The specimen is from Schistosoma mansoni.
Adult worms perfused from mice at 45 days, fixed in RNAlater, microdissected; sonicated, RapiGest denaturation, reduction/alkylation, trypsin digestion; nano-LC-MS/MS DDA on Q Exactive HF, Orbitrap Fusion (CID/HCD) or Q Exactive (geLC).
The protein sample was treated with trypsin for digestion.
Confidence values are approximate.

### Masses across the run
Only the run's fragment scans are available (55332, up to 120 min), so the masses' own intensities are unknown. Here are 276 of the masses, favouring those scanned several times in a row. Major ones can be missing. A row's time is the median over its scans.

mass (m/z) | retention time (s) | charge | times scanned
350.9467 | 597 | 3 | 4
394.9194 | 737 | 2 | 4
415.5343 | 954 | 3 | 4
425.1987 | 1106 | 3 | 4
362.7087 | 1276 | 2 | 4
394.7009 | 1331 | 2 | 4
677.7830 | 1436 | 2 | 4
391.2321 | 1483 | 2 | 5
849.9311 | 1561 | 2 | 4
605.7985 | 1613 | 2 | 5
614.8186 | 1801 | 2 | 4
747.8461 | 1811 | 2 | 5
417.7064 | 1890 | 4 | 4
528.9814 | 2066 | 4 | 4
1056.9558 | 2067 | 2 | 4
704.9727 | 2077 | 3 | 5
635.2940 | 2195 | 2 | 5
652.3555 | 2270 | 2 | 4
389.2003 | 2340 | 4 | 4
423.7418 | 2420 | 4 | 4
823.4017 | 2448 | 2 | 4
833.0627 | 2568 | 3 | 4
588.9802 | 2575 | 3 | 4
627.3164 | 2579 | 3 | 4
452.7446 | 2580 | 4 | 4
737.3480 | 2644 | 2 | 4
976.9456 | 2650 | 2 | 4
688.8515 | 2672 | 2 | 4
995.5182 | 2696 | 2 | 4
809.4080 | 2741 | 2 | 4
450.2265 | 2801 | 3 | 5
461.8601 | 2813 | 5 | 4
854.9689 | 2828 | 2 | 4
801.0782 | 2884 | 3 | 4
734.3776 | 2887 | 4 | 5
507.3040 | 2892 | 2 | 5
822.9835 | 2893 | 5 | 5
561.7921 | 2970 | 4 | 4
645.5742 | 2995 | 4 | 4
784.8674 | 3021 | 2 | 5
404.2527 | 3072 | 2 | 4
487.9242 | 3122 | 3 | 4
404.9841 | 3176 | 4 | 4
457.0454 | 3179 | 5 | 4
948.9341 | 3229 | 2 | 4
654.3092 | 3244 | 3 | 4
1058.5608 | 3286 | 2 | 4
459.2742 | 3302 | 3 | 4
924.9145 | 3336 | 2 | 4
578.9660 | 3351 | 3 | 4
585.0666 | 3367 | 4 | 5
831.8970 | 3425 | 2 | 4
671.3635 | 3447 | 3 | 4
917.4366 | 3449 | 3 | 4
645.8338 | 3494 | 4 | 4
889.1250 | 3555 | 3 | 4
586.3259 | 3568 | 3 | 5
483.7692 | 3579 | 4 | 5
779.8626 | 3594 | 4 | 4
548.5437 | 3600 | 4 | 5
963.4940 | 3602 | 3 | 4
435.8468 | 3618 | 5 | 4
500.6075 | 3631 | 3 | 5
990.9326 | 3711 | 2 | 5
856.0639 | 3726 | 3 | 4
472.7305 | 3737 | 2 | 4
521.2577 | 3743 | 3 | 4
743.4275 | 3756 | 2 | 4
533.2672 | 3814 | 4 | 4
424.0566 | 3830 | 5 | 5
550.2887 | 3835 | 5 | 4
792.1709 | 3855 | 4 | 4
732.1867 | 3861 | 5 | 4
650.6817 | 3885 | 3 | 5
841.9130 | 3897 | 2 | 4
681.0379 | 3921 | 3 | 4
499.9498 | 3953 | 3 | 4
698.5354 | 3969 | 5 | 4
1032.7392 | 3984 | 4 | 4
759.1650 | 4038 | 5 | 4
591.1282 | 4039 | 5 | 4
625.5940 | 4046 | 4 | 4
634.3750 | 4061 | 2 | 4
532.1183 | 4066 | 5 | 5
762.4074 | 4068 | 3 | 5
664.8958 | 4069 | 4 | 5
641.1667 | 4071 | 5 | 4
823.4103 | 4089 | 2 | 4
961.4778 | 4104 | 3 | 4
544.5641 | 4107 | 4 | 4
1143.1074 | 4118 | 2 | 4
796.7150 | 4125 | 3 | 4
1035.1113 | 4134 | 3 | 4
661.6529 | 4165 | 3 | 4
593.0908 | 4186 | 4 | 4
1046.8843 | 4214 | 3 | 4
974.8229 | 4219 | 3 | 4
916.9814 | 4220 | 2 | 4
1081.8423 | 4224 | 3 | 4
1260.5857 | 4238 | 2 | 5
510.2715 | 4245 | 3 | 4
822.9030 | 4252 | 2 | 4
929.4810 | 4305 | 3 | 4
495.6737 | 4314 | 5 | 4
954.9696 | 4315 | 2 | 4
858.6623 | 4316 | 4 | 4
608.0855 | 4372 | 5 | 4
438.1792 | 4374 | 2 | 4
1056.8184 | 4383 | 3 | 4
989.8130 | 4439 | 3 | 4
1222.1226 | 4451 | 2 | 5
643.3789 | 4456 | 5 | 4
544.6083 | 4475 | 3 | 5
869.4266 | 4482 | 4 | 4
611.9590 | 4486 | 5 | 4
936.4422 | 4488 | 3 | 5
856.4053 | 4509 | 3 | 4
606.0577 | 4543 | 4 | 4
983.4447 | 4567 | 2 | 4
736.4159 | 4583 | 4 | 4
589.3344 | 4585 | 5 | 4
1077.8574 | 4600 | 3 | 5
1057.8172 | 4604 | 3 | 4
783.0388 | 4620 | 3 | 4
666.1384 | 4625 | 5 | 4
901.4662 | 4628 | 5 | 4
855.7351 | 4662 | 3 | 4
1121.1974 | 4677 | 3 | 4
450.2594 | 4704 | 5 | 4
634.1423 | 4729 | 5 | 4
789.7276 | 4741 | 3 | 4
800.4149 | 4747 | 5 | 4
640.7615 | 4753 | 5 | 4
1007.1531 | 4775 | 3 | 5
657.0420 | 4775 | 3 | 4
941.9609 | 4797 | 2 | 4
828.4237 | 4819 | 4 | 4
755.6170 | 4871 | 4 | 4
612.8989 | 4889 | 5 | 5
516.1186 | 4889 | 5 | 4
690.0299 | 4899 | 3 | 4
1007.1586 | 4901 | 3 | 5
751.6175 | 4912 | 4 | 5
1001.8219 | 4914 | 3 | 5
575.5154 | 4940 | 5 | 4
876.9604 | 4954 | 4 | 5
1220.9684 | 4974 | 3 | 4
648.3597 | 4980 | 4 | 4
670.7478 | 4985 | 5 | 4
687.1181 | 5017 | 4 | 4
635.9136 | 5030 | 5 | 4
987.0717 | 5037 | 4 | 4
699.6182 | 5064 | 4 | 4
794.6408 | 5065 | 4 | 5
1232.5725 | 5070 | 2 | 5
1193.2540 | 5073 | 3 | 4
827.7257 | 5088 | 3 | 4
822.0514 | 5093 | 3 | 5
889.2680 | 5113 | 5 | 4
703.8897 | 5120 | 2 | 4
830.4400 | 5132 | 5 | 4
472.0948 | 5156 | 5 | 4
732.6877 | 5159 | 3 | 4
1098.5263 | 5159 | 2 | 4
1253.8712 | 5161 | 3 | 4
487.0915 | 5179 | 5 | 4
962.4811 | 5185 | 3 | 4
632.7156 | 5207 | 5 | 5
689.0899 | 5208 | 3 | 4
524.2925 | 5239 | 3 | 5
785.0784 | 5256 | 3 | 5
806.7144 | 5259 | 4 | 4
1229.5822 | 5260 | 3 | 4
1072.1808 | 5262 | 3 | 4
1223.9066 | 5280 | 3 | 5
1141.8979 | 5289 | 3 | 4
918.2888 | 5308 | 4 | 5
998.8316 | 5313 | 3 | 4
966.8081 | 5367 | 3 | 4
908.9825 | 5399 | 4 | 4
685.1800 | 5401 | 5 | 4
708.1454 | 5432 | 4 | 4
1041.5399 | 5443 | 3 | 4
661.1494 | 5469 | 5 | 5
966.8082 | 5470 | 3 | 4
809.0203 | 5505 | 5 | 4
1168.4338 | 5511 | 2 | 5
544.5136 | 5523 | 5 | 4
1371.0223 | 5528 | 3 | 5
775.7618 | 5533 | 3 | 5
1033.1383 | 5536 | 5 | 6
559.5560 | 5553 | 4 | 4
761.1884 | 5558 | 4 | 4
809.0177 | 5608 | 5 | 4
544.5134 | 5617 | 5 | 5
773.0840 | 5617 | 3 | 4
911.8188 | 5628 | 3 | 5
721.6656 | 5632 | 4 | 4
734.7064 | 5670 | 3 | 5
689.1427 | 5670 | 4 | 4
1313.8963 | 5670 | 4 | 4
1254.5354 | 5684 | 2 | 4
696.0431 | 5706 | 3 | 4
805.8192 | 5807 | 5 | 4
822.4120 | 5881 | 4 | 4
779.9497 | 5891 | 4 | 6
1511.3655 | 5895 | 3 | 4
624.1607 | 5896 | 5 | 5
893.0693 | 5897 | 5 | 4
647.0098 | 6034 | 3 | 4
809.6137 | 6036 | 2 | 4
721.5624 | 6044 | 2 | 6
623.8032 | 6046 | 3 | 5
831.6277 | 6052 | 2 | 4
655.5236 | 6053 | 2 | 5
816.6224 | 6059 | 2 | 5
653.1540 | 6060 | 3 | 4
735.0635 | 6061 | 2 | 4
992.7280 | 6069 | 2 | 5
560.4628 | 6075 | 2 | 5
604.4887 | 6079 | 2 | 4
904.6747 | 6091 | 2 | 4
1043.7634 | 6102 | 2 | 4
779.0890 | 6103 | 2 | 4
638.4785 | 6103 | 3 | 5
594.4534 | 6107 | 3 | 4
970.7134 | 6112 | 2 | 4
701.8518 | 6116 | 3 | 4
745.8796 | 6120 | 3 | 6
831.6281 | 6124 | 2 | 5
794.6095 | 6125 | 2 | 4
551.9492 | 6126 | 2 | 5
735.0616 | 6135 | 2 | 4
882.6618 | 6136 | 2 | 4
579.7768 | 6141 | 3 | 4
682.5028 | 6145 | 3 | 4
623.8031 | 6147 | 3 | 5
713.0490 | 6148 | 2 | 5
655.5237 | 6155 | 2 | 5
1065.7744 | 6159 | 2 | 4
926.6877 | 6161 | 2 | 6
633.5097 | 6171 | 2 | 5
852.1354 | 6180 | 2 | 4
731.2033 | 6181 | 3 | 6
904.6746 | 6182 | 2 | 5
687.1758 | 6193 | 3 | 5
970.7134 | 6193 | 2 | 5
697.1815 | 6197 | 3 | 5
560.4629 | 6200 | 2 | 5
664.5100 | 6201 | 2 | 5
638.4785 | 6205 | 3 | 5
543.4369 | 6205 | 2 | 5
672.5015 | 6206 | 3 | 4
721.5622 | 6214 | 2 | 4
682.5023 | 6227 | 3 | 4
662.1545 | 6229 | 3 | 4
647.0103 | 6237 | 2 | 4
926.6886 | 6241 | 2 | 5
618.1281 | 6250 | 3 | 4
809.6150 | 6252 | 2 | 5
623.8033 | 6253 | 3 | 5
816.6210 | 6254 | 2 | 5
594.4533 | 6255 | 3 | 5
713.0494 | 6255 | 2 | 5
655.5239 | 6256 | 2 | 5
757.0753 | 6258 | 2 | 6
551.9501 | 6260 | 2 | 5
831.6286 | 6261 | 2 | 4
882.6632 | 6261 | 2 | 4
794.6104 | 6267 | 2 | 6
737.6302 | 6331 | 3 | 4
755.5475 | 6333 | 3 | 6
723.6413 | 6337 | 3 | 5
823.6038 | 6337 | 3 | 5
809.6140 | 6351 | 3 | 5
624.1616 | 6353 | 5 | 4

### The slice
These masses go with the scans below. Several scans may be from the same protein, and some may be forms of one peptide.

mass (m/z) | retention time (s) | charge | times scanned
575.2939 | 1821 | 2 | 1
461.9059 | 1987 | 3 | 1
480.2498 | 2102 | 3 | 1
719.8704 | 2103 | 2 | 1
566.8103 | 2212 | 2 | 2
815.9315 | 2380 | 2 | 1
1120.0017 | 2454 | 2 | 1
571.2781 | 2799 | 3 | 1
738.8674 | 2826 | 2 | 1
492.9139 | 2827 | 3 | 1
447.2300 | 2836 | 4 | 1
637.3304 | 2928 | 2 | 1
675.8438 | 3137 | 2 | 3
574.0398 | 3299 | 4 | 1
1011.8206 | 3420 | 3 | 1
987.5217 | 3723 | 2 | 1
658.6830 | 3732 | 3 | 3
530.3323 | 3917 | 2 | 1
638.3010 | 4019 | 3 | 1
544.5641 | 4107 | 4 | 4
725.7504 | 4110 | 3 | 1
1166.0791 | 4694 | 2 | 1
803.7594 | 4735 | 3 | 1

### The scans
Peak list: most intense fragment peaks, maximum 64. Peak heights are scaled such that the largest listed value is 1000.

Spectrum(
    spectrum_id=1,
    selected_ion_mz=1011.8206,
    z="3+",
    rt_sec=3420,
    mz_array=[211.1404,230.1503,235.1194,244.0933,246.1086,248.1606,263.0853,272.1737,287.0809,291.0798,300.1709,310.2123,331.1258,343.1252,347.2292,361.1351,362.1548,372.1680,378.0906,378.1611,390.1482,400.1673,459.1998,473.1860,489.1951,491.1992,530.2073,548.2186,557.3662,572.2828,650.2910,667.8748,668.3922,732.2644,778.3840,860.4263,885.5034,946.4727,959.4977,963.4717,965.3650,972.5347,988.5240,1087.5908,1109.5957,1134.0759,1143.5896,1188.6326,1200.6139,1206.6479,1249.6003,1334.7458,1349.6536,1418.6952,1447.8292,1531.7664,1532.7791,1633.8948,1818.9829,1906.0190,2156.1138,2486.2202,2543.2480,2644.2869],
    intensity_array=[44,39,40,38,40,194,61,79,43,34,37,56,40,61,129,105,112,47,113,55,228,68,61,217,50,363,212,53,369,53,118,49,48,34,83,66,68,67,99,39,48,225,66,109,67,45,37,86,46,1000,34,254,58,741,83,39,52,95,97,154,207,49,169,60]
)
Candidate: C[+39.9949]FVTGSDQSYSGQWIKPHSAQEPIVTK - favoured, 75%
From: Egf-like domain protein (A0A5K4ESR8), if the peptide is right
Peak annotations: 248.16 (y2 +TK) | 347.23 (y3 +V) | 557.37 (y5 +PI) | 885.50 (y8 +AQE) | 972.53 (y9 +S) | 1109.60 (y10 +H) | 1206.65 (y11 +P) | 1334.75 (y12 +K) | 667.87 (y12++) | 1447.83 (y13 +I) | 1633.89 (y14 +W) | 1818.98 (y16 +GQ) | 1906.02 (y17 +S) | 2156.11 (y19 +SY) | 2486.22 (y22 +SDQ) | 2543.25 (y23 +G) | 2644.29 (y24 +T) | 291.08 (b2 +C[+39.9949]F) | 390.15 (b3 +V) | 491.20 (b4 +T) | 548.22 (b5 +G) | 965.37 (b9) | 230.15 (y2-H2O) | 668.39 (y6-H2O) | 1188.63 (y11-H2O) | 1134.08 (y20-NH3++) | 473.19 (b4-H2O) | 530.21 (b5-H2O) | 732.26 (b7-H2O) | 263.09 (a2) | 362.15 (a3) | 235.12 (int. PH) | 244.09 (int. DQ) | 246.11 (int. TGS) | 272.17 (int. WI-CO) | 300.17 (int. WI) | 310.21 (int. PIV) | 331.13 (int. SDQ) | 361.14 (int. TGSD) | 372.17 (int. GQW) | 459.20 (int. SGQW) | 650.29 (int. PHSAQE)

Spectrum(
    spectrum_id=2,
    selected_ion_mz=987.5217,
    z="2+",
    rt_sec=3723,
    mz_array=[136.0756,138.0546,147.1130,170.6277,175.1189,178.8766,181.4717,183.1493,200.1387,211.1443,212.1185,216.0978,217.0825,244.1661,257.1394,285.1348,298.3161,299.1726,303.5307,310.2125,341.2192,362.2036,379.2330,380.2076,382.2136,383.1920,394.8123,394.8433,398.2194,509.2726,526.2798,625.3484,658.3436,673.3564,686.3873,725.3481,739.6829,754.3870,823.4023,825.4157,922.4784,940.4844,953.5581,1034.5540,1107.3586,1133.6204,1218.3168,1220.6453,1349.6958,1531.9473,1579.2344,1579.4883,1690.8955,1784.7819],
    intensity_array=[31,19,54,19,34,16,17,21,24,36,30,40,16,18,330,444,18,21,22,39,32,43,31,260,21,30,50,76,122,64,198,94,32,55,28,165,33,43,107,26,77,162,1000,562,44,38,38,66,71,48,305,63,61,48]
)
Candidate: HFIQVESVPLVSEFSQK - secure, 99%
From: Protein disulfide-isomerase (G4LYC3)
Peak annotations: 147.11 (y1 +K) | 362.20 (y3 +SQ) | 509.27 (y4 +F) | 725.35 (y6 +SE) | 1034.55 (y9 +PLV) | 1133.62 (y10 +V) | 1220.65 (y11 +S) | 1349.70 (y12 +E) | 285.13 (b2 +HF) | 398.22 (b3 +I) | 526.28 (b4 +Q) | 625.35 (b5 +V) | 754.39 (b6 +E) | 940.48 (b8 +SV) | 380.21 (b3-H2O) | 922.48 (b8-H2O) | 257.14 (a2) | 183.15 (int. PL-CO) | 211.14 (int. PL) | 216.10 (int. SQ) | 217.08 (int. ES) | 310.21 (int. VPL) | 341.22 (int. IQV) | 673.36 (int. PLVSEF)

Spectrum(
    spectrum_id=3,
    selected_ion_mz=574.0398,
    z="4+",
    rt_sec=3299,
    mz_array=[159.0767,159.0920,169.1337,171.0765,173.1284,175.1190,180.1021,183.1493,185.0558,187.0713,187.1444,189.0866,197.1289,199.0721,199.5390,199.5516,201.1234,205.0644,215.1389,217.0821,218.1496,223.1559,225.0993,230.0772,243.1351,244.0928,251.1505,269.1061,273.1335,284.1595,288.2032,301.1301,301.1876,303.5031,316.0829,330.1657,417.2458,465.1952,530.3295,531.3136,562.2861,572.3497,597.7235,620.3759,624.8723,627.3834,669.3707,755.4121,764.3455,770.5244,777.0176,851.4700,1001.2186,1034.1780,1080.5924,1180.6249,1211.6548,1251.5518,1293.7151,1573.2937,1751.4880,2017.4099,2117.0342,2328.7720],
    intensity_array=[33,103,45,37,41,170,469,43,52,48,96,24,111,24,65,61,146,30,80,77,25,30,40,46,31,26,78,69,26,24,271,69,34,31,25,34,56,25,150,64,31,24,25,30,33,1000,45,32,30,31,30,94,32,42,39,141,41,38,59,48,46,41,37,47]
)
Candidate: IMGEGEVM[+15.9949]HITDISHPLELR - uncertain, 55%; IM[+15.9949]GEGEVMHITDISHPLELR - outside chance, 35%
The site of the modification is ambiguous.
From: Egf-like domain protein (A0A5K4ESR8)
Peak annotations, taking the likeliest candidate: 175.12 (y1 +R) | 288.20 (y2 +L) | 417.25 (y3 +E) | 530.33 (y4 +L) | 627.38 (y5 +P) | 851.47 (y7 +SH) | 1180.62 (y10 +TDI) | 1293.72 (y11 +I) | 244.09 (int. GEG) | 330.17 (int. ITD)

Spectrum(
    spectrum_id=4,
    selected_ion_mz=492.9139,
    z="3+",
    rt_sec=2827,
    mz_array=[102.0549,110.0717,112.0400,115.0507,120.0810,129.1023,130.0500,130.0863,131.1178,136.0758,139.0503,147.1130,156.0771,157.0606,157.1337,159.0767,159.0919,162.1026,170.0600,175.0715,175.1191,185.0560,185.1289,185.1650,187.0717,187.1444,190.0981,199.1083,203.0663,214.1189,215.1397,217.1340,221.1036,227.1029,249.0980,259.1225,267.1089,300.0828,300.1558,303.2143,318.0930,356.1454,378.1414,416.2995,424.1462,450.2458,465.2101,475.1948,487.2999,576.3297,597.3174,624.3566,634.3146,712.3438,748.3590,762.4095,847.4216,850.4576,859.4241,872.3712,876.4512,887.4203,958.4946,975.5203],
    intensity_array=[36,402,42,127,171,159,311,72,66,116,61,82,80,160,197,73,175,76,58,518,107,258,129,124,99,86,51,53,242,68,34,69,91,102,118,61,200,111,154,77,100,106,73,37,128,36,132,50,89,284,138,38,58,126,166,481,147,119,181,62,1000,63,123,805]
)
Candidate: DSDAIVNWC[+57.0215]LRK - secure, 99%
From: Protein disulfide-isomerase (G4LYC3)
Peak annotations: 147.11 (y1 +K) | 303.21 (y2 +R) | 416.30 (y3 +L) | 576.33 (y4 +C[+57.0215]) | 762.41 (y5 +W) | 876.45 (y6 +N) | 975.52 (y7 +V) | 203.07 (b2 +DS) | 318.09 (b3 +D) | 129.10 (y1-H2O) | 130.09 (y1-NH3) | 859.42 (y6-NH3) | 958.49 (y7-NH3) | 185.06 (b2-H2O) | 300.08 (b3-H2O) | 175.07 (a2) | 157.13 (int. AI-CO) | 159.08 (int. DA-CO) | 185.13 (int. AI) | 187.07 (int. DA) | 214.12 (int. VN) | 300.16 (int. DAI) | 159.09 (imm(W))

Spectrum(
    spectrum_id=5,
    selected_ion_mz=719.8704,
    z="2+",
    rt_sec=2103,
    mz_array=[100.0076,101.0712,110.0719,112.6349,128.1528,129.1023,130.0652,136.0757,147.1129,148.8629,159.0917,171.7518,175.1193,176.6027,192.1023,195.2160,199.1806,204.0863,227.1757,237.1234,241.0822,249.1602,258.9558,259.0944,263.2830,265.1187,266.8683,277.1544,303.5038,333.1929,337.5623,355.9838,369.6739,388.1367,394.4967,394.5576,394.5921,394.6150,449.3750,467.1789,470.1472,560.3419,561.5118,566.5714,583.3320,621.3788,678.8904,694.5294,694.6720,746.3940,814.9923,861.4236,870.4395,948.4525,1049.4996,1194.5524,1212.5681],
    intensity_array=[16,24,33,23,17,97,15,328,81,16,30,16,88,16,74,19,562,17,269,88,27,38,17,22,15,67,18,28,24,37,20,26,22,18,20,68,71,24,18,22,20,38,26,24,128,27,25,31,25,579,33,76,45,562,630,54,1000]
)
Candidate: IIYTSDYGHTIR - secure, 99%
From: Egf-like domain protein (A0A5K4ESR8)
Peak annotations: 175.12 (y1 +R) | 583.33 (y5) | 746.39 (y6 +Y) | 861.42 (y7 +D) | 948.45 (y8 +S) | 1049.50 (y9 +T) | 1212.57 (y10 +Y) | 227.18 (b2 +II) | 1194.55 (y10-H2O) | 199.18 (a2) | 237.12 (int. YT-CO) | 249.16 (int. IY-CO) | 265.12 (int. YT) | 277.15 (int. IY) | 467.18 (int. YTSD) | 110.07 (imm(H)) | 136.08 (imm(Y))

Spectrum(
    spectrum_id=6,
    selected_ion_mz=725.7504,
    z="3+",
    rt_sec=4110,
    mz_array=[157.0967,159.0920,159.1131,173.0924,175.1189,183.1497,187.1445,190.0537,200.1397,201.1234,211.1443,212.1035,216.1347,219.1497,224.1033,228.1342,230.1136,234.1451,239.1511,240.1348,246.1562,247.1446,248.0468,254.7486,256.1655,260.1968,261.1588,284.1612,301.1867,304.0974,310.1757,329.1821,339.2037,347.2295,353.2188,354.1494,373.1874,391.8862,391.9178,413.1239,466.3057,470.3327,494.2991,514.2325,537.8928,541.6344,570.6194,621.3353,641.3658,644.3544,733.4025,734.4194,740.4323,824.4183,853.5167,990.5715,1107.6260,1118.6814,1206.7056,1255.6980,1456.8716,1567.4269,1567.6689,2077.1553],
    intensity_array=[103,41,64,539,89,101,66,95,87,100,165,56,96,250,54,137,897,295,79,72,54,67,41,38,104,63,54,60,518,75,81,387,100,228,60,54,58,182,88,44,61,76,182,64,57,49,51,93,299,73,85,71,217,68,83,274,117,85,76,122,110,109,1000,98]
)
Candidate: TAGVVFGSPIQKHIVFFLSK - secure, 99%
From: Protein disulfide-isomerase (G4LYC3)
Peak annotations: 234.15 (y2 +SK) | 347.23 (y3 +L) | 494.30 (y4 +F) | 641.37 (y5 +F) | 740.43 (y6 +V) | 853.52 (y7 +I) | 990.57 (y8 +H) | 1118.68 (y9 +K) | 1456.87 (y12 +PIQ) | 173.09 (b2 +TA) | 230.11 (b3 +G) | 329.18 (b4 +V) | 216.13 (y2-H2O) | 212.10 (b3-H2O) | 301.19 (a4) | 157.10 (int. GV) | 183.15 (int. PI-CO) | 201.12 (int. LS) | 211.14 (int. PI) | 219.15 (int. VF-CO) | 228.13 (int. AGV) | 247.14 (int. VF) | 256.17 (int. GVV) | 261.16 (int. FL) | 339.20 (int. PIQ)

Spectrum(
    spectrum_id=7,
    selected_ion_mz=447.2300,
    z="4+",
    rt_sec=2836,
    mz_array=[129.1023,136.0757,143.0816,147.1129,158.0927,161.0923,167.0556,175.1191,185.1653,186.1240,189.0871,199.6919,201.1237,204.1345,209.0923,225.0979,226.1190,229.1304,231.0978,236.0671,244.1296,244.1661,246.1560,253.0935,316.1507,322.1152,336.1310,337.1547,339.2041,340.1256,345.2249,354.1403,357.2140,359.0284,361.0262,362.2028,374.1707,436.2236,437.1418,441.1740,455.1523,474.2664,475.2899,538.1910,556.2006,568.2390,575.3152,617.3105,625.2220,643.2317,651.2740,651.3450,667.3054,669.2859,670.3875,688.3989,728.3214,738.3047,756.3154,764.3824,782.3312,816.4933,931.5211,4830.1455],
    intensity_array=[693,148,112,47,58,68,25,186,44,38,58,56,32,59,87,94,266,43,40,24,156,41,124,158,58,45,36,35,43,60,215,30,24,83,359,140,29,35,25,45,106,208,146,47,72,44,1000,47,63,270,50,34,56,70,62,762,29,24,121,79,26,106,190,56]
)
Candidate: STDHSDLVDKLTEVAR - secure, 98%
From: Protein disulfide-isomerase (G4LYC3)
Peak annotations: 175.12 (y1 +R) | 246.16 (y2 +A) | 345.22 (y3 +V) | 474.27 (y4 +E) | 575.32 (y5 +T) | 688.40 (y6 +L) | 816.49 (y7 +K) | 931.52 (y8 +D) | 189.09 (b2 +ST) | 441.17 (b4 +DH) | 643.23 (b6 +SD) | 756.32 (b7 +L) | 158.09 (y1-NH3) | 229.13 (y2-NH3) | 670.39 (y6-H2O) | 625.22 (b6-H2O) | 738.30 (b7-H2O) | 161.09 (a2) | 728.32 (a7) | 225.10 (int. HS) | 231.10 (int. TE) | 244.13 (int. DK) | 253.09 (int. DH) | 316.15 (int. SDL) | 322.12 (int. DHS-H2O) | 336.13 (int. TDH-H2O) | 340.13 (int. DHS) | 354.14 (int. TDH) | 357.21 (int. DKL) | 455.15 (int. DHSD)

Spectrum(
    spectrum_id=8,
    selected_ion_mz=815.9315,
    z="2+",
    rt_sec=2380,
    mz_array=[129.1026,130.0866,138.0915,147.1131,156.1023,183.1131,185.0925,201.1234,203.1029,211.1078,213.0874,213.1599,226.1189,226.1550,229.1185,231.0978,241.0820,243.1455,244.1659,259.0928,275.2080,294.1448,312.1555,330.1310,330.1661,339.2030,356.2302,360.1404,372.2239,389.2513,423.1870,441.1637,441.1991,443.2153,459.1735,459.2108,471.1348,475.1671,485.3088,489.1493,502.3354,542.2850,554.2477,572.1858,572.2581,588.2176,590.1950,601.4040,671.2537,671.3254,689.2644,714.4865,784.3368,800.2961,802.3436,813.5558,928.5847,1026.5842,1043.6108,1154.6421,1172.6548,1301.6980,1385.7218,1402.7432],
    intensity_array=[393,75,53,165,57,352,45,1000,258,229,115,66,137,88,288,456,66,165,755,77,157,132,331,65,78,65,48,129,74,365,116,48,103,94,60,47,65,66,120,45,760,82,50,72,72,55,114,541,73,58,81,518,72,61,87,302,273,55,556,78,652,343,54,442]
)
Candidate: EVTEEDDVLVLNKK - secure, 99%
From: Protein disulfide-isomerase (G4LYC3)
Peak annotations: 147.11 (y1 +K) | 275.21 (y2 +K) | 389.25 (y3 +N) | 502.34 (y4 +L) | 601.40 (y5 +V) | 714.49 (y6 +L) | 813.56 (y7 +V) | 928.58 (y8 +D) | 1043.61 (y9 +D) | 1172.65 (y10 +E) | 1301.70 (y11 +E) | 1402.74 (y12 +T) | 229.12 (b2 +EV) | 330.17 (b3 +T) | 459.21 (b4 +E) | 129.10 (y1-H2O) | 130.09 (y1-NH3) | 372.22 (y3-NH3) | 485.31 (y4-NH3) | 1026.58 (y9-NH3) | 1154.64 (y10-H2O) | 1385.72 (y12-NH3) | 211.11 (b2-H2O) | 312.16 (b3-H2O) | 441.20 (b4-H2O) | 800.30 (b7-H2O) | 201.12 (a2) | 203.10 (int. TE-CO) | 213.09 (int. TE-H2O) | 213.16 (int. VL) | 231.10 (int. TE) | 241.08 (int. EE-H2O) | 243.15 (int. NK) | 259.09 (int. EE) | 330.13 (int. DDV) | 356.23 (int. LNK) | 360.14 (int. TEE) | 443.22 (int. DDVL) | 459.17 (int. EDDV) | 475.17 (int. TEED) | 489.15 (int. EEDD)

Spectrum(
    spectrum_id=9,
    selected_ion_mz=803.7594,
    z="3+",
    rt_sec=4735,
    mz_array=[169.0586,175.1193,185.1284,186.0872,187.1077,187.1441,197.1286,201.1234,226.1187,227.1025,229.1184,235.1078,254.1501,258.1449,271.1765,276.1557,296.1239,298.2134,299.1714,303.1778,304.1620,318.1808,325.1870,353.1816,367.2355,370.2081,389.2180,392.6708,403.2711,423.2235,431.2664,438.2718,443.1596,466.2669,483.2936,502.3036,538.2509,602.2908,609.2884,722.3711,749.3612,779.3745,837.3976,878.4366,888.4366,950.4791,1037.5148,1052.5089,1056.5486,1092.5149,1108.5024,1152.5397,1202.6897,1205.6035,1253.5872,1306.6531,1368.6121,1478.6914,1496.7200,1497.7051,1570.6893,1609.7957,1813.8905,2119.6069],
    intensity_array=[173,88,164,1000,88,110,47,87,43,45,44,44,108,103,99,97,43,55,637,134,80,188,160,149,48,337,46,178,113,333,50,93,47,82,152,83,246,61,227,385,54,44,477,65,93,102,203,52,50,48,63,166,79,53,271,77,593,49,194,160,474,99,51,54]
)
Candidate: ANIAILGFIKDTDSLDLADFEK - secure, 99%
From: Protein disulfide-isomerase (G4LYC3)
Peak annotations: 276.16 (y2 +EK) | 423.22 (y3 +F) | 538.25 (y4 +D) | 609.29 (y5 +A) | 722.37 (y6 +L) | 837.40 (y7 +D) | 950.48 (y8 +L) | 1037.51 (y9 +S) | 1152.54 (y10 +D) | 1253.59 (y11 +T) | 1368.61 (y12 +D) | 1496.72 (y13 +K) | 1609.80 (y14 +I) | 1813.89 (y16 +GF) | 186.09 (b2 +AN) | 299.17 (b3 +I) | 370.21 (b4 +A) | 483.29 (b5 +I) | 258.14 (y2-H2O) | 1478.69 (y13-H2O) | 169.06 (b2-NH3) | 353.18 (b4-NH3) | 466.27 (b5-NH3) | 271.18 (a3) | 185.13 (int. IA) | 201.12 (int. SL) | 229.12 (int. LD) | 298.21 (int. IAI) | 318.18 (int. LGF) | 431.27 (int. ILGF)

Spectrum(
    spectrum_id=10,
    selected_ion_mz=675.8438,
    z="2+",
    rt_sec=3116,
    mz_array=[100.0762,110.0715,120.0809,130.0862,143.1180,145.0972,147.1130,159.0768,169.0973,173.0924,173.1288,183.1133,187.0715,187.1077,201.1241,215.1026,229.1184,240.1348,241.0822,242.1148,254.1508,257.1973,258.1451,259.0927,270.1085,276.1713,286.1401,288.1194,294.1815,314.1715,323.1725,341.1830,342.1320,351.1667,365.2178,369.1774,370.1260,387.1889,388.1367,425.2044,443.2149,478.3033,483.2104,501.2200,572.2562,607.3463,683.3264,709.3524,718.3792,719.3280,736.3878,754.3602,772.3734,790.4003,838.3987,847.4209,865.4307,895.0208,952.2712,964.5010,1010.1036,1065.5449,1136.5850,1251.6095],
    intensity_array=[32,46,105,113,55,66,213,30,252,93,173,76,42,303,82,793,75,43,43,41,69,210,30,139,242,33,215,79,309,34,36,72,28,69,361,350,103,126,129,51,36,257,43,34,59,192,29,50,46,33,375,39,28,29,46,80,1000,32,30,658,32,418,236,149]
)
Candidate: VDATVEEELAFK - secure, 99%
From: Protein disulfide-isomerase (G4LYC3)
Peak annotations: 147.11 (y1 +K) | 294.18 (y2 +F) | 365.22 (y3 +A) | 478.30 (y4 +L) | 607.35 (y5 +E) | 736.39 (y6 +E) | 865.43 (y7 +E) | 964.50 (y8 +V) | 1065.54 (y9 +T) | 1136.59 (y10 +A) | 1251.61 (y11 +D) | 215.10 (b2 +VD) | 286.14 (b3 +A) | 387.19 (b4 +T) | 130.09 (y1-NH3) | 276.17 (y2-H2O) | 718.38 (y6-H2O) | 847.42 (y7-H2O) | 369.18 (b4-H2O) | 187.11 (a2) | 258.15 (a3) | 145.10 (int. AT-CO) | 159.08 (int. DA-CO) | 173.09 (int. AT) | 173.13 (int. TV-CO) | 183.11 (int. TV-H2O) | 187.07 (int. DA) | 201.12 (int. TV) | 229.12 (int. VE) | 241.08 (int. EE-H2O) | 259.09 (int. EE) | 270.11 (int. DAT-H2O) | 288.12 (int. DAT) | 314.17 (int. ELA) | 370.13 (int. EEE-H2O) | 388.14 (int. EEE) | 443.21 (int. EELA) | 501.22 (int. EEEL) | 120.08 (imm(F))

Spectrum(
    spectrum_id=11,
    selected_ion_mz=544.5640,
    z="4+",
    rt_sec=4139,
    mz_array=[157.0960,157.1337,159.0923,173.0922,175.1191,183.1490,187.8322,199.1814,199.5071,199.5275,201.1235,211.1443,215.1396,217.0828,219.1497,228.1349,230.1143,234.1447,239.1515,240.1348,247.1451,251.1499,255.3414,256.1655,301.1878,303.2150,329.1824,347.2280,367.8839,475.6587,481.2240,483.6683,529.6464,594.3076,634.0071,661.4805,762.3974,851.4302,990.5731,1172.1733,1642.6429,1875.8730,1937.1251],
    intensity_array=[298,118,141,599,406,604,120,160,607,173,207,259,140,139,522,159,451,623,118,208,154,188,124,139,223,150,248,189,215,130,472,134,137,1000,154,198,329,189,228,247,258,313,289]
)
Same neutral mass as scan 6, in a different charge state and at about the same time. The peaks in common include that scan's b2, b3, b4, y2, y3 and y8.
Candidate: TAGVVFGSPIQKHIVFFLSK - probable, 90%
From: Protein disulfide-isomerase (G4LYC3)
Peak annotations: 234.14 (y2 +SK) | 347.23 (y3 +L) | 990.57 (y8) | 173.09 (b2 +TA) | 230.11 (b3 +G) | 329.18 (b4 +V) | 301.19 (a4)

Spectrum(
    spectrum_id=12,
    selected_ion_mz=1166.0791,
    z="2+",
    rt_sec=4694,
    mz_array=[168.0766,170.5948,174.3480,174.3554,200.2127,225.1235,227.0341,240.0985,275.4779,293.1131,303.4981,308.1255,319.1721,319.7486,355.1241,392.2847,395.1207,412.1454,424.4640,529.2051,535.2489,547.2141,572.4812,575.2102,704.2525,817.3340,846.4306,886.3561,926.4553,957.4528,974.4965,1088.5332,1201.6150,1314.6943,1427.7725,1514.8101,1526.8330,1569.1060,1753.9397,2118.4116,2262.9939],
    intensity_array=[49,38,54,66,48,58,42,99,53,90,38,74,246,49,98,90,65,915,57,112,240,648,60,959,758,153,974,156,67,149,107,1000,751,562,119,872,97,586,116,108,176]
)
Candidate: [-17.0265]-QQDGYEISLLINQPTITDSGR - secure, 99%
From: Egf-like domain protein (A0A5K4ESR8)
Peak annotations: 319.17 (y3 +SGR) | 535.25 (y5 +TD) | 846.43 (y8 +PTI) | 974.50 (y9 +Q) | 1088.53 (y10 +N) | 1201.62 (y11 +I) | 1314.69 (y12 +L) | 1427.77 (y13 +L) | 1514.81 (y14 +S) | 240.10 (b2 +[-17.0265]-QQ) | 355.12 (b3 +D) | 412.15 (b4 +G) | 575.21 (b5 +Y) | 704.25 (b6 +E) | 817.33 (b7 +I) | 957.45 (y9-NH3) | 395.12 (b4-NH3) | 886.36 (b8-H2O) | 547.21 (a5) | 293.11 (int. YE)

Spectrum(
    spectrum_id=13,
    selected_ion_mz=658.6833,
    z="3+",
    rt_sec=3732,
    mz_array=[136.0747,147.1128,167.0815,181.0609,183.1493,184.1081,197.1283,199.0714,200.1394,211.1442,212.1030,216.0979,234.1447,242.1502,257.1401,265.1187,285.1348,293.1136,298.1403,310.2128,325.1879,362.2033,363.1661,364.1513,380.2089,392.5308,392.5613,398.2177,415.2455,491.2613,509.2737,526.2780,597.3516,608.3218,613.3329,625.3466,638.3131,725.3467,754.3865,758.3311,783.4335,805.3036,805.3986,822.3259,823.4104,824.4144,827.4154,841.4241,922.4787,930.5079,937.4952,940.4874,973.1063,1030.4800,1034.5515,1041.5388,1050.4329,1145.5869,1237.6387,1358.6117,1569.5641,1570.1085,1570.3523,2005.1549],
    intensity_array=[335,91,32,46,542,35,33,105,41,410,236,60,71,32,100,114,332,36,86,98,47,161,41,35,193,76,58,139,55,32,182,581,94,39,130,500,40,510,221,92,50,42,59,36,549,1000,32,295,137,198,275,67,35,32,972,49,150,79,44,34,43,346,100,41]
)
The same neutral mass as scan 2, in a different charge state and at about the same time. The peaks in common include that scan's b5, b6, b8, y1, y3, y4, y6 and y9.
Candidate: HFIQVESVPLVSEFSQK - secure, 99%
From: Protein disulfide-isomerase (G4LYC3)
Peak annotations: 147.11 (y1 +K) | 362.20 (y3 +SQ) | 509.27 (y4 +F) | 638.31 (y5 +E) | 725.35 (y6 +S) | 824.41 (y7 +V) | 937.50 (y8 +L) | 1034.55 (y9 +P) | 285.13 (b2 +HF) | 398.22 (b3 +I) | 526.28 (b4 +Q) | 625.35 (b5 +V) | 754.39 (b6 +E) | 841.42 (b7 +S) | 940.49 (b8 +V) | 491.26 (y4-H2O) | 380.21 (b3-H2O) | 608.32 (b5-NH3) | 823.41 (b7-H2O) | 922.48 (b8-H2O) | 257.14 (a2) | 597.35 (a5) | 183.15 (int. PL-CO) | 197.13 (int. VP) | 211.14 (int. PL) | 216.10 (int. SQ) | 242.15 (int. IQ) | 310.21 (int. VPL) | 363.17 (int. FSQ) | 364.15 (int. SEF)

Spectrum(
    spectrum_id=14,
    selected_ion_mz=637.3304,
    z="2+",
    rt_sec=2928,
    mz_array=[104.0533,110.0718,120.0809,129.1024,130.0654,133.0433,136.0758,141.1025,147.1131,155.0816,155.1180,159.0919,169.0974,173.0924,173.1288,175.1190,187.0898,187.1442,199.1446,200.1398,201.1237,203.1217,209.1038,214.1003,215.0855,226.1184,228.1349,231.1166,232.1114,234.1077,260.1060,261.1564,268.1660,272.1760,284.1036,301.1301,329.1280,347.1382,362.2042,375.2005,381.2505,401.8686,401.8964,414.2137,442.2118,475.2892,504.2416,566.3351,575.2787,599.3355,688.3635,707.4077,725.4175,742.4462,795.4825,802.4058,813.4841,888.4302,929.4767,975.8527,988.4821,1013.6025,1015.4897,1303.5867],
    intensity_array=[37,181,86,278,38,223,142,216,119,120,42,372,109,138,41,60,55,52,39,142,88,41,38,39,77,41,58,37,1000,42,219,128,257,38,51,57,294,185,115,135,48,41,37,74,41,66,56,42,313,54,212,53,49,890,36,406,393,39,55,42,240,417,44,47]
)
Candidate: ATLWNIAENNK - secure, 99%
From: Egf-like domain protein (A0A5K4ESR8)
Peak annotations: 147.11 (y1 +K) | 261.16 (y2 +N) | 375.20 (y3 +N) | 504.24 (y4 +E) | 575.28 (y5 +A) | 688.36 (y6 +I) | 802.41 (y7 +N) | 988.48 (y8 +W) | 173.09 (b2 +AT) | 129.10 (y1-H2O) | 155.08 (b2-H2O) | 268.17 (b3-H2O) | 414.21 (int. LWN) | 159.09 (imm(W))

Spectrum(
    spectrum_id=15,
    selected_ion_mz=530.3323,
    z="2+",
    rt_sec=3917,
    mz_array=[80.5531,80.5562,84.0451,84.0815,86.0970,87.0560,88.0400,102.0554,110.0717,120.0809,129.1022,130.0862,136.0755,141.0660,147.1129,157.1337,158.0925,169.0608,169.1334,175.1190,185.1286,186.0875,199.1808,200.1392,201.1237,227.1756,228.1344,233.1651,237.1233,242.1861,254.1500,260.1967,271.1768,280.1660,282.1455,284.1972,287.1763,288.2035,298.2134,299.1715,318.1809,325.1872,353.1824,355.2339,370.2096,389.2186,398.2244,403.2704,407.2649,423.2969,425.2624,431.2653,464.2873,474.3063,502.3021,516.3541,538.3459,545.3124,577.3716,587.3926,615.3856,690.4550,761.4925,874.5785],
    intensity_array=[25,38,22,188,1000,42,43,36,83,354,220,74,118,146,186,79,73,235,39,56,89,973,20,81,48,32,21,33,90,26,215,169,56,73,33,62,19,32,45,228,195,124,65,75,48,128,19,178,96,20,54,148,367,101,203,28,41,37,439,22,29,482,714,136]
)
Relative to scan 9, this peptide measures about 1349.61 Da lighter. The peaks in common include that scan's b2, b3 and b4. Moved by the same mass: scan 9's y13 to 147.11 (y1 here), y14 to 260.20 (y2 here), y16 to 464.29 (y4 here).
Candidate: ANIAILGFIK - secure, 99%
From: Protein disulfide-isomerase (G4LYC3)
Peak annotations: 147.11 (y1 +K) | 260.20 (y2 +I) | 407.26 (y3 +F) | 464.29 (y4 +G) | 577.37 (y5 +L) | 690.46 (y6 +I) | 761.49 (y7 +A) | 874.58 (y8 +I) | 186.09 (b2 +AN) | 299.17 (b3 +I) | 370.21 (b4 +A) | 129.10 (y1-H2O) | 130.09 (y1-NH3) | 242.19 (y2-H2O) | 169.06 (b2-NH3) | 282.15 (b3-NH3) | 353.18 (b4-NH3) | 158.09 (a2) | 271.18 (a3) | 157.13 (int. IA-CO) | 185.13 (int. IA) | 199.18 (int. IL-CO) | 200.14 (int. NI-CO) | 227.18 (int. IL) | 228.13 (int. NI) | 284.20 (int. ILG) | 298.21 (int. IAI) | 318.18 (int. LGF) | 355.23 (int. AILG) | 431.27 (int. ILGF) | 84.08 (imm(K-NH3)) | 86.10 (imm(L/I)) | 87.06 (imm(N)) | 120.08 (imm(F))

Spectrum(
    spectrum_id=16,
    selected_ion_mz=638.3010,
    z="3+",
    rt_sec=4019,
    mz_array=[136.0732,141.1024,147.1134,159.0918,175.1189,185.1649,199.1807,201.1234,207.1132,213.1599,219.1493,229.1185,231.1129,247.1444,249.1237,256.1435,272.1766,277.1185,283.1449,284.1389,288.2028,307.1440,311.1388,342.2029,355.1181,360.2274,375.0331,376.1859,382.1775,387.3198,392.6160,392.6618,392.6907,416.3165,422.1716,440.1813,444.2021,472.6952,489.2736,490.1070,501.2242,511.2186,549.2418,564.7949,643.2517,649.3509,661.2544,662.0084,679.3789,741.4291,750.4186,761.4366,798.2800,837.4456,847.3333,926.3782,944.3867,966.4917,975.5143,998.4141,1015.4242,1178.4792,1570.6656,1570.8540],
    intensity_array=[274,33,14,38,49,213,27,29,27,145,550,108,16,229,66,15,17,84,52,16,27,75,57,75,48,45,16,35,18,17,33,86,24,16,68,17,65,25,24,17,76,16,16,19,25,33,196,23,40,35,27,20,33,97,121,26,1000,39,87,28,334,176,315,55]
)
Candidate: FVLVEFYAPWC[+57.0215]GHC[+57.0215]K - secure, 99%
From: Protein disulfide-isomerase (G4LYC3)
Peak annotations: 147.11 (y1 +K) | 307.14 (y2 +C[+57.0215]) | 444.20 (y3 +H) | 501.22 (y4 +G) | 661.25 (y5 +C[+57.0215]) | 847.33 (y6 +W) | 944.39 (y7 +P) | 472.70 (y7++) | 1015.42 (y8 +A) | 1178.48 (y9 +Y) | 247.14 (b2 +FV) | 360.23 (b3 +L) | 219.15 (a2) | 185.16 (int. VL-CO) | 201.12 (int. VE-CO) | 213.16 (int. VL) | 229.12 (int. VE) | 249.12 (int. EF-CO) | 256.14 (int. PW-CO) | 277.12 (int. EF) | 283.14 (int. FY-CO) | 284.14 (int. PW) | 311.14 (int. FY) | 342.20 (int. LVE) | 355.12 (int. C[+57.0215]GH) | 376.19 (int. VEF) | 382.18 (int. FYA) | 422.17 (int. EFY-H2O) | 440.18 (int. EFY) | 489.27 (int. LVEF) | 511.22 (int. EFYA) | 798.28 (int. PWC[+57.0215]GHC[+57.0215]) | 136.07 (imm(Y)) | 159.09 (imm(W))

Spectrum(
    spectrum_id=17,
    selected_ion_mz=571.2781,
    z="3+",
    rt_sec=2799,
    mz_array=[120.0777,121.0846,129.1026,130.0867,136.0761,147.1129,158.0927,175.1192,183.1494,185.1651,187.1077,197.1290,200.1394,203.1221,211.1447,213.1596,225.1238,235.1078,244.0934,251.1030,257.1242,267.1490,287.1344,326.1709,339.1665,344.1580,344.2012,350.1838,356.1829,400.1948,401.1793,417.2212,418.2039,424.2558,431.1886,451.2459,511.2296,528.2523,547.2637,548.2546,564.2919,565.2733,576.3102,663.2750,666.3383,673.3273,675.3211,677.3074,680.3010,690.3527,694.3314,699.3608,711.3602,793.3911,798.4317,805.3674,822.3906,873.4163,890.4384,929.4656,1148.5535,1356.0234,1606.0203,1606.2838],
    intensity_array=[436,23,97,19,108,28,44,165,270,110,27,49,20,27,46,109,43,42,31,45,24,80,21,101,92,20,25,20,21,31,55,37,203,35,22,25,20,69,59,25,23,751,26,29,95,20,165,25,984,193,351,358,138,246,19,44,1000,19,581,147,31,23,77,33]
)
Candidate: FFRNEQPIDFGGER - secure, 99%
From: Protein disulfide-isomerase (G4LYC3)
Peak annotations: 175.12 (y1 +R) | 418.20 (y4 +GGE) | 565.27 (y5 +F) | 680.30 (y6 +D) | 793.39 (y7 +I) | 890.44 (y8 +P) | 451.25 (b3 +FFR) | 694.33 (b5 +NE) | 822.39 (b6 +Q) | 158.09 (y1-NH3) | 287.13 (y2-NH3) | 344.16 (y3-NH3) | 400.19 (y4-H2O) | 401.18 (y4-NH3) | 547.26 (y5-H2O) | 663.28 (y6-NH3) | 873.42 (y8-NH3) | 677.31 (b5-NH3) | 805.37 (b6-NH3) | 267.15 (a2) | 666.34 (a5) | 183.15 (int. PI-CO) | 211.14 (int. PI) | 244.09 (int. NE) | 326.17 (int. PID) | 528.25 (int. RNEQ)

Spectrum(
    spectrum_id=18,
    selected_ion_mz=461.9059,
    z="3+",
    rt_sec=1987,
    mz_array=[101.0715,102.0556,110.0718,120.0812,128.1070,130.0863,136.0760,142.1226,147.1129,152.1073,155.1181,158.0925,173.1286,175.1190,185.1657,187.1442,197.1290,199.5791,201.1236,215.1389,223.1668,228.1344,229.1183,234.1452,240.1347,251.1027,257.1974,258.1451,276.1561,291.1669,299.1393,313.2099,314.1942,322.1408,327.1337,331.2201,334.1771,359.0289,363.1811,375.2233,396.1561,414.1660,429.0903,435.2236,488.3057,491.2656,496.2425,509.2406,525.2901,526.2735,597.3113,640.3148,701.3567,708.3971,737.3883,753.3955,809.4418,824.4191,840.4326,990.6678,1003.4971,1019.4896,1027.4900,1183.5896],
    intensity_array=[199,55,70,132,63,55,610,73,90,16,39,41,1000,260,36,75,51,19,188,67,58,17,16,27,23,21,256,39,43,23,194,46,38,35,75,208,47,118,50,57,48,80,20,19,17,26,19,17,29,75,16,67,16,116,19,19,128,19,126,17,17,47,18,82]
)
Candidate: TVYYSINPDRR - probable, 90%
From: Egf-like domain protein (A0A5K4ESR8)
Peak annotations: 175.12 (y1 +R) | 331.22 (y2 +R) | 1183.59 (y9) | 201.12 (b2 +TV) | 158.09 (y1-NH3) | 313.21 (y2-H2O) | 314.19 (y2-NH3) | 525.29 (y4-H2O) | 526.27 (y4-NH3) | 640.31 (y5-NH3) | 753.40 (y6-NH3) | 840.43 (y7-NH3) | 1003.50 (y8-NH3) | 509.24 (b4-H2O) | 173.13 (a2) | 228.13 (int. IN) | 251.10 (int. YS) | 299.14 (int. YY-CO) | 327.13 (int. YY) | 396.16 (int. YYS-H2O) | 414.17 (int. YYS) | 136.08 (imm(Y))
Probably co-isolated: ITGYLVEK, 2+, precursor 461.77. Ions: 147.11 (y1) | 215.14 (b2) | 276.16 (y2) | 375.22 (y3) | 435.22 (b4) | 488.31 (y4) | 708.40 (y6) | 809.44 (y7)

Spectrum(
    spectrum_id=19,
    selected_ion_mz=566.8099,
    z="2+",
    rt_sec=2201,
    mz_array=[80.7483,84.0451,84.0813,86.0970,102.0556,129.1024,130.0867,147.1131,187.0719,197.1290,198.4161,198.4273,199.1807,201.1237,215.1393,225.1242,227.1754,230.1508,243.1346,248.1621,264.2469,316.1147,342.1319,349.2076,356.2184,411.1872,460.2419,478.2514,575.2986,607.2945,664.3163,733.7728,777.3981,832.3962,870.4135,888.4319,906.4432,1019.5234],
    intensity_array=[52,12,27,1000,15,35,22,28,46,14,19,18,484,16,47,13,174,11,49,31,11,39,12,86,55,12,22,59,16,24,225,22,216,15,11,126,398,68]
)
Candidate: IIELGEETTK - secure, 99%
From: Protein disulfide-isomerase (G4LYC3)
Peak annotations: 147.11 (y1 +K) | 248.16 (y2 +T) | 349.21 (y3 +T) | 478.25 (y4 +E) | 607.29 (y5 +E) | 664.32 (y6 +G) | 777.40 (y7 +L) | 906.44 (y8 +E) | 1019.52 (y9 +I) | 227.18 (b2 +II) | 356.22 (b3 +E) | 129.10 (y1-H2O) | 130.09 (y1-NH3) | 230.15 (y2-H2O) | 460.24 (y4-H2O) | 888.43 (y8-H2O) | 199.18 (a2) | 187.07 (int. GE) | 215.14 (int. IE-CO) | 225.12 (int. IE-H2O) | 243.13 (int. IE) | 316.11 (int. GEE) | 84.05 (imm(E-H2O)) | 84.08 (imm(K-NH3)) | 86.10 (imm(L/I)) | 102.06 (imm(E))

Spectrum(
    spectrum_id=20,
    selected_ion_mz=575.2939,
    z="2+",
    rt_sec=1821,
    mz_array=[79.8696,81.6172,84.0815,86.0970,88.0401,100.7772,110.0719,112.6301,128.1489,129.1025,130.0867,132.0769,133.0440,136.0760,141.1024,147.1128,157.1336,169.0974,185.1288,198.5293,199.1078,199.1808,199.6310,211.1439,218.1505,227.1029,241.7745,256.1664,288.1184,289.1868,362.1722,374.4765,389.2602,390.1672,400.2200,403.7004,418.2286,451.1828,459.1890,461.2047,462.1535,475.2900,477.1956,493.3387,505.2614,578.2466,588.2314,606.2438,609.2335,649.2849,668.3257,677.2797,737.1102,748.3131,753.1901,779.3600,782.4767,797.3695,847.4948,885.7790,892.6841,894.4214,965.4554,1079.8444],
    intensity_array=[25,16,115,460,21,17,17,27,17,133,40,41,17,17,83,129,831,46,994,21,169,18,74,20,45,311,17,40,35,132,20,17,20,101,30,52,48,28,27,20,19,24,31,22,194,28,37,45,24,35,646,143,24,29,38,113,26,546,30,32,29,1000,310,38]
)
Candidate: ALAPEYSEAAK - secure, 99%
From: Protein disulfide-isomerase (G4LYC3)
Peak annotations: 147.11 (y1 +K) | 218.15 (y2 +A) | 289.19 (y3 +A) | 418.23 (y4 +E) | 505.26 (y5 +S) | 668.33 (y6 +Y) | 797.37 (y7 +E) | 894.42 (y8 +P) | 965.46 (y9 +A) | 185.13 (b2 +AL) | 256.17 (b3 +A) | 129.10 (y1-H2O) | 130.09 (y1-NH3) | 400.22 (y4-H2O) | 779.36 (y7-H2O) | 157.13 (a2) | 141.10 (int. AP-CO) | 169.10 (int. AP) | 199.11 (int. PE-CO) | 227.10 (int. PE) | 288.12 (int. SEA) | 390.17 (int. PEY) | 451.18 (int. YSEA) | 461.20 (int. APEY) | 477.20 (int. PEYS) | 606.24 (int. PEYSE) | 677.28 (int. PEYSEA) | 84.08 (imm(K-NH3)) | 86.10 (imm(L/I)) | 136.08 (imm(Y))

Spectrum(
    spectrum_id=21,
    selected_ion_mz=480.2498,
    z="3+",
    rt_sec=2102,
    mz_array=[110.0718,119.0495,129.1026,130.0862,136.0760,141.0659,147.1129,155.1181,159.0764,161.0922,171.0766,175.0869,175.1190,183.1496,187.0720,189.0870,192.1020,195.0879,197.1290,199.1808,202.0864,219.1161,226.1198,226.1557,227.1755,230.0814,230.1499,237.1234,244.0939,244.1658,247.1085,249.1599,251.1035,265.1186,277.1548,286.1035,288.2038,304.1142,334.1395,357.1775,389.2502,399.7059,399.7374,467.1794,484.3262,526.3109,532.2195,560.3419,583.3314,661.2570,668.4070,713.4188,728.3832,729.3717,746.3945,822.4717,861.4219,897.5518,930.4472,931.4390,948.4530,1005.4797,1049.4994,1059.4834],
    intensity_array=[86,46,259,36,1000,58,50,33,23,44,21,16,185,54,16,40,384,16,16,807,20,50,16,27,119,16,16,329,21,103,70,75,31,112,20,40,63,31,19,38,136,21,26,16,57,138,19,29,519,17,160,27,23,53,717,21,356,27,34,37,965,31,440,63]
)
Same neutral mass as scan 5, at another charge and at about the same time. Recurring here: scan 5's b2, y1, y5, y6, y7, y8 and y9.
Candidate: IIYTSDYGHTIR - secure, 99%
From: Egf-like domain protein (A0A5K4ESR8)
Peak annotations: 175.12 (y1 +R) | 288.20 (y2 +I) | 389.25 (y3 +T) | 526.31 (y4 +H) | 583.33 (y5 +G) | 746.39 (y6 +Y) | 861.42 (y7 +D) | 948.45 (y8 +S) | 1049.50 (y9 +T) | 227.18 (b2 +II) | 728.38 (y6-H2O) | 729.37 (y6-NH3) | 930.45 (y8-H2O) | 199.18 (a2) | 161.09 (int. TS-CO) | 171.08 (int. TS-H2O) | 189.09 (int. TS) | 195.09 (int. GH) | 237.12 (int. YT-CO) | 247.11 (int. YT-H2O) | 249.16 (int. IY-CO) | 265.12 (int. YT) | 277.15 (int. IY) | 286.10 (int. TSD-H2O) | 304.11 (int. TSD) | 467.18 (int. YTSD) | 110.07 (imm(H)) | 136.08 (imm(Y))

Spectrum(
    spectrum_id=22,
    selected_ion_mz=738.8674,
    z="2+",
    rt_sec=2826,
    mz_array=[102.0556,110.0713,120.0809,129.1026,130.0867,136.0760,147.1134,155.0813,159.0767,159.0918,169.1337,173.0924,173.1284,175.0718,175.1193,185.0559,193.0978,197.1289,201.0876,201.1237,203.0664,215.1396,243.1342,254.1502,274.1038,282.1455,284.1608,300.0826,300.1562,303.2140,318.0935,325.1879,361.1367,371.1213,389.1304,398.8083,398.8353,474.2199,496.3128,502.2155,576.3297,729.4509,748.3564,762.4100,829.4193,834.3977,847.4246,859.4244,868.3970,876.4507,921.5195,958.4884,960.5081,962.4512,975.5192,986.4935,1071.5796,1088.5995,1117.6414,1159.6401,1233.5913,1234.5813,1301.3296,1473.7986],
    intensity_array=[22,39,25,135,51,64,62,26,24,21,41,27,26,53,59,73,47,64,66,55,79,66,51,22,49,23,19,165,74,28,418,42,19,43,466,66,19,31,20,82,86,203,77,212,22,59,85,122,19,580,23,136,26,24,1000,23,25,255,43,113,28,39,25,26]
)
The same neutral mass as scan 4, in a different charge state and at about the same time. Recurring here: scan 4's b2, b3, y1, y2, y4, y5, y6 and y7.
Candidate: DSDAIVNWC[+57.0215]LRK - secure, 99%
From: Protein disulfide-isomerase (G4LYC3)
Peak annotations: 147.11 (y1 +K) | 303.21 (y2 +R) | 576.33 (y4 +C[+57.0215]L) | 762.41 (y5 +W) | 876.45 (y6 +N) | 975.52 (y7 +V) | 1088.60 (y8 +I) | 1159.64 (y9 +A) | 203.07 (b2 +DS) | 318.09 (b3 +D) | 389.13 (b4 +A) | 502.22 (b5 +I) | 129.10 (y1-H2O) | 130.09 (y1-NH3) | 859.42 (y6-NH3) | 958.49 (y7-NH3) | 1071.58 (y8-NH3) | 185.06 (b2-H2O) | 300.08 (b3-H2O) | 371.12 (b4-H2O) | 175.07 (a2) | 361.14 (a4) | 474.22 (a5) | 274.10 (int. SDA) | 300.16 (int. DAI) | 159.09 (imm(W))

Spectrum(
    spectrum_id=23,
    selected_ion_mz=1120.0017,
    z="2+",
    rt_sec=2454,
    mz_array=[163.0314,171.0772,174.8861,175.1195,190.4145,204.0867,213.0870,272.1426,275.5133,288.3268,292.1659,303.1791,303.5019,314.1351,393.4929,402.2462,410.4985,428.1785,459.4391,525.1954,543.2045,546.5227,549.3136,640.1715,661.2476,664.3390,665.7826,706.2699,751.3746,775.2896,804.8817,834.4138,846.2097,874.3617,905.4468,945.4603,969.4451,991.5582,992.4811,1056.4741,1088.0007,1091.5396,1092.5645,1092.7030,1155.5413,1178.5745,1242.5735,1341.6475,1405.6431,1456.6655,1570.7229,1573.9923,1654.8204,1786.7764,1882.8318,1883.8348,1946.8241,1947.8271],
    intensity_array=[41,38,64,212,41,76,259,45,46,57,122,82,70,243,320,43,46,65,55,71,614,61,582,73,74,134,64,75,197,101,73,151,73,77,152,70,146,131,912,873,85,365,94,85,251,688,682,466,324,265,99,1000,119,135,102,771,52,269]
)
Candidate: YKPDTNDYSVSAM[+15.9949]SDFVQR - secure, 99%
From: Protein disulfide-isomerase (G4LYC3)
Peak annotations: 175.12 (y1 +R) | 303.18 (y2 +Q) | 402.25 (y3 +V) | 549.31 (y4 +F) | 664.34 (y5 +D) | 751.37 (y6 +S) | 969.45 (y8 +AM[+15.9949]) | 1056.47 (y9 +S) | 1155.54 (y10 +V) | 1242.57 (y11 +S) | 1405.64 (y12 +Y) | 1947.83 (y17) | 292.17 (b2 +YK) | 834.41 (y7-CH4SO) | 905.45 (y8-CH4SO) | 992.48 (y9-CH4SO) | 1178.57 (y11-CH4SO) | 1341.65 (y12-CH4SO) | 1456.67 (y13-CH4SO) | 1786.78 (y16-CH4SO) | 1883.83 (y17-CH4SO) | 1088.00 (precursor-CH4SO++) | 314.14 (int. PDT) | 428.18 (int. PDTN) | 543.20 (int. PDTND) | 706.27 (int. PDTNDY)

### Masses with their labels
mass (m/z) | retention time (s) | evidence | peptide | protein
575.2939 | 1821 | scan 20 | ALAPEYSEAAK | Protein disulfide-isomerase (G4LYC3)
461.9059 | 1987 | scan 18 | TVYYSINPDRR | Egf-like domain protein (A0A5K4ESR8)
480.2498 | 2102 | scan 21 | IIYTSDYGHTIR | Egf-like domain protein (A0A5K4ESR8)
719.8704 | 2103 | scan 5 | IIYTSDYGHTIR | Egf-like domain protein (A0A5K4ESR8)
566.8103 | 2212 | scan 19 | IIELGEETTK | Protein disulfide-isomerase (G4LYC3)
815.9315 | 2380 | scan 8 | EVTEEDDVLVLNKK | Protein disulfide-isomerase (G4LYC3)
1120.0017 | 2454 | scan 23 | YKPDTNDYSVSAM[+15.9949]SDFVQR | Protein disulfide-isomerase (G4LYC3)
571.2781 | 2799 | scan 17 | FFRNEQPIDFGGER | Protein disulfide-isomerase (G4LYC3)
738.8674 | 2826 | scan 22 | DSDAIVNWC[+57.0215]LRK | Protein disulfide-isomerase (G4LYC3)
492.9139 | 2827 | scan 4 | DSDAIVNWC[+57.0215]LRK | Protein disulfide-isomerase (G4LYC3)
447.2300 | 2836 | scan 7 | STDHSDLVDKLTEVAR | Protein disulfide-isomerase (G4LYC3)
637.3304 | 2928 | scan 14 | ATLWNIAENNK | Egf-like domain protein (A0A5K4ESR8)
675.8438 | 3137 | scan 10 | VDATVEEELAFK | Protein disulfide-isomerase (G4LYC3)
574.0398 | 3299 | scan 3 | IMGEGEVM[+15.9949]HITDISHPLELR (site uncertain) | Egf-like domain protein (A0A5K4ESR8)
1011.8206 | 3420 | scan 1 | C[+39.9949]FVTGSDQSYSGQWIKPHSAQEPIVTK (uncertain) | Egf-like domain protein (A0A5K4ESR8), if the peptide is right
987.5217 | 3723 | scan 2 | HFIQVESVPLVSEFSQK | Protein disulfide-isomerase (G4LYC3)
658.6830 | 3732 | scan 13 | HFIQVESVPLVSEFSQK | Protein disulfide-isomerase (G4LYC3)
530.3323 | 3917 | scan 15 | ANIAILGFIK | Protein disulfide-isomerase (G4LYC3)
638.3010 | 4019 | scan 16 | FVLVEFYAPWC[+57.0215]GHC[+57.0215]K | Protein disulfide-isomerase (G4LYC3)
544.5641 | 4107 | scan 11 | TAGVVFGSPIQKHIVFFLSK | Protein disulfide-isomerase (G4LYC3)
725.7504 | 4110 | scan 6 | TAGVVFGSPIQKHIVFFLSK | Protein disulfide-isomerase (G4LYC3)
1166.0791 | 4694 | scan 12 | [-17.0265]-QQDGYEISLLINQPTITDSGR | Egf-like domain protein (A0A5K4ESR8)
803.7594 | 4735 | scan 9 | ANIAILGFIKDTDSLDLADFEK | Protein disulfide-isomerase (G4LYC3)

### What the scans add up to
- Scans 2, 4, 6, 7, 8, 9, 10, 11, 13, 15, 16, 17, 19, 20, 22 and 23: 13 peptides of Protein disulfide-isomerase (G4LYC3). These scans cover residues 18-31, 42-67, 81-92, 103-128, 149-170, 223-275 and 312-340 of its 482 residues.
- Scans 3, 5, 12, 14, 18 and 21: 5 peptides of Egf-like domain protein (A0A5K4ESR8). These scans cover residues 1727-1746, 1776-1796, 1842-1852, 1867-1878 and 2081-2091 of its 2155 residues. Scan 1 may belong here too.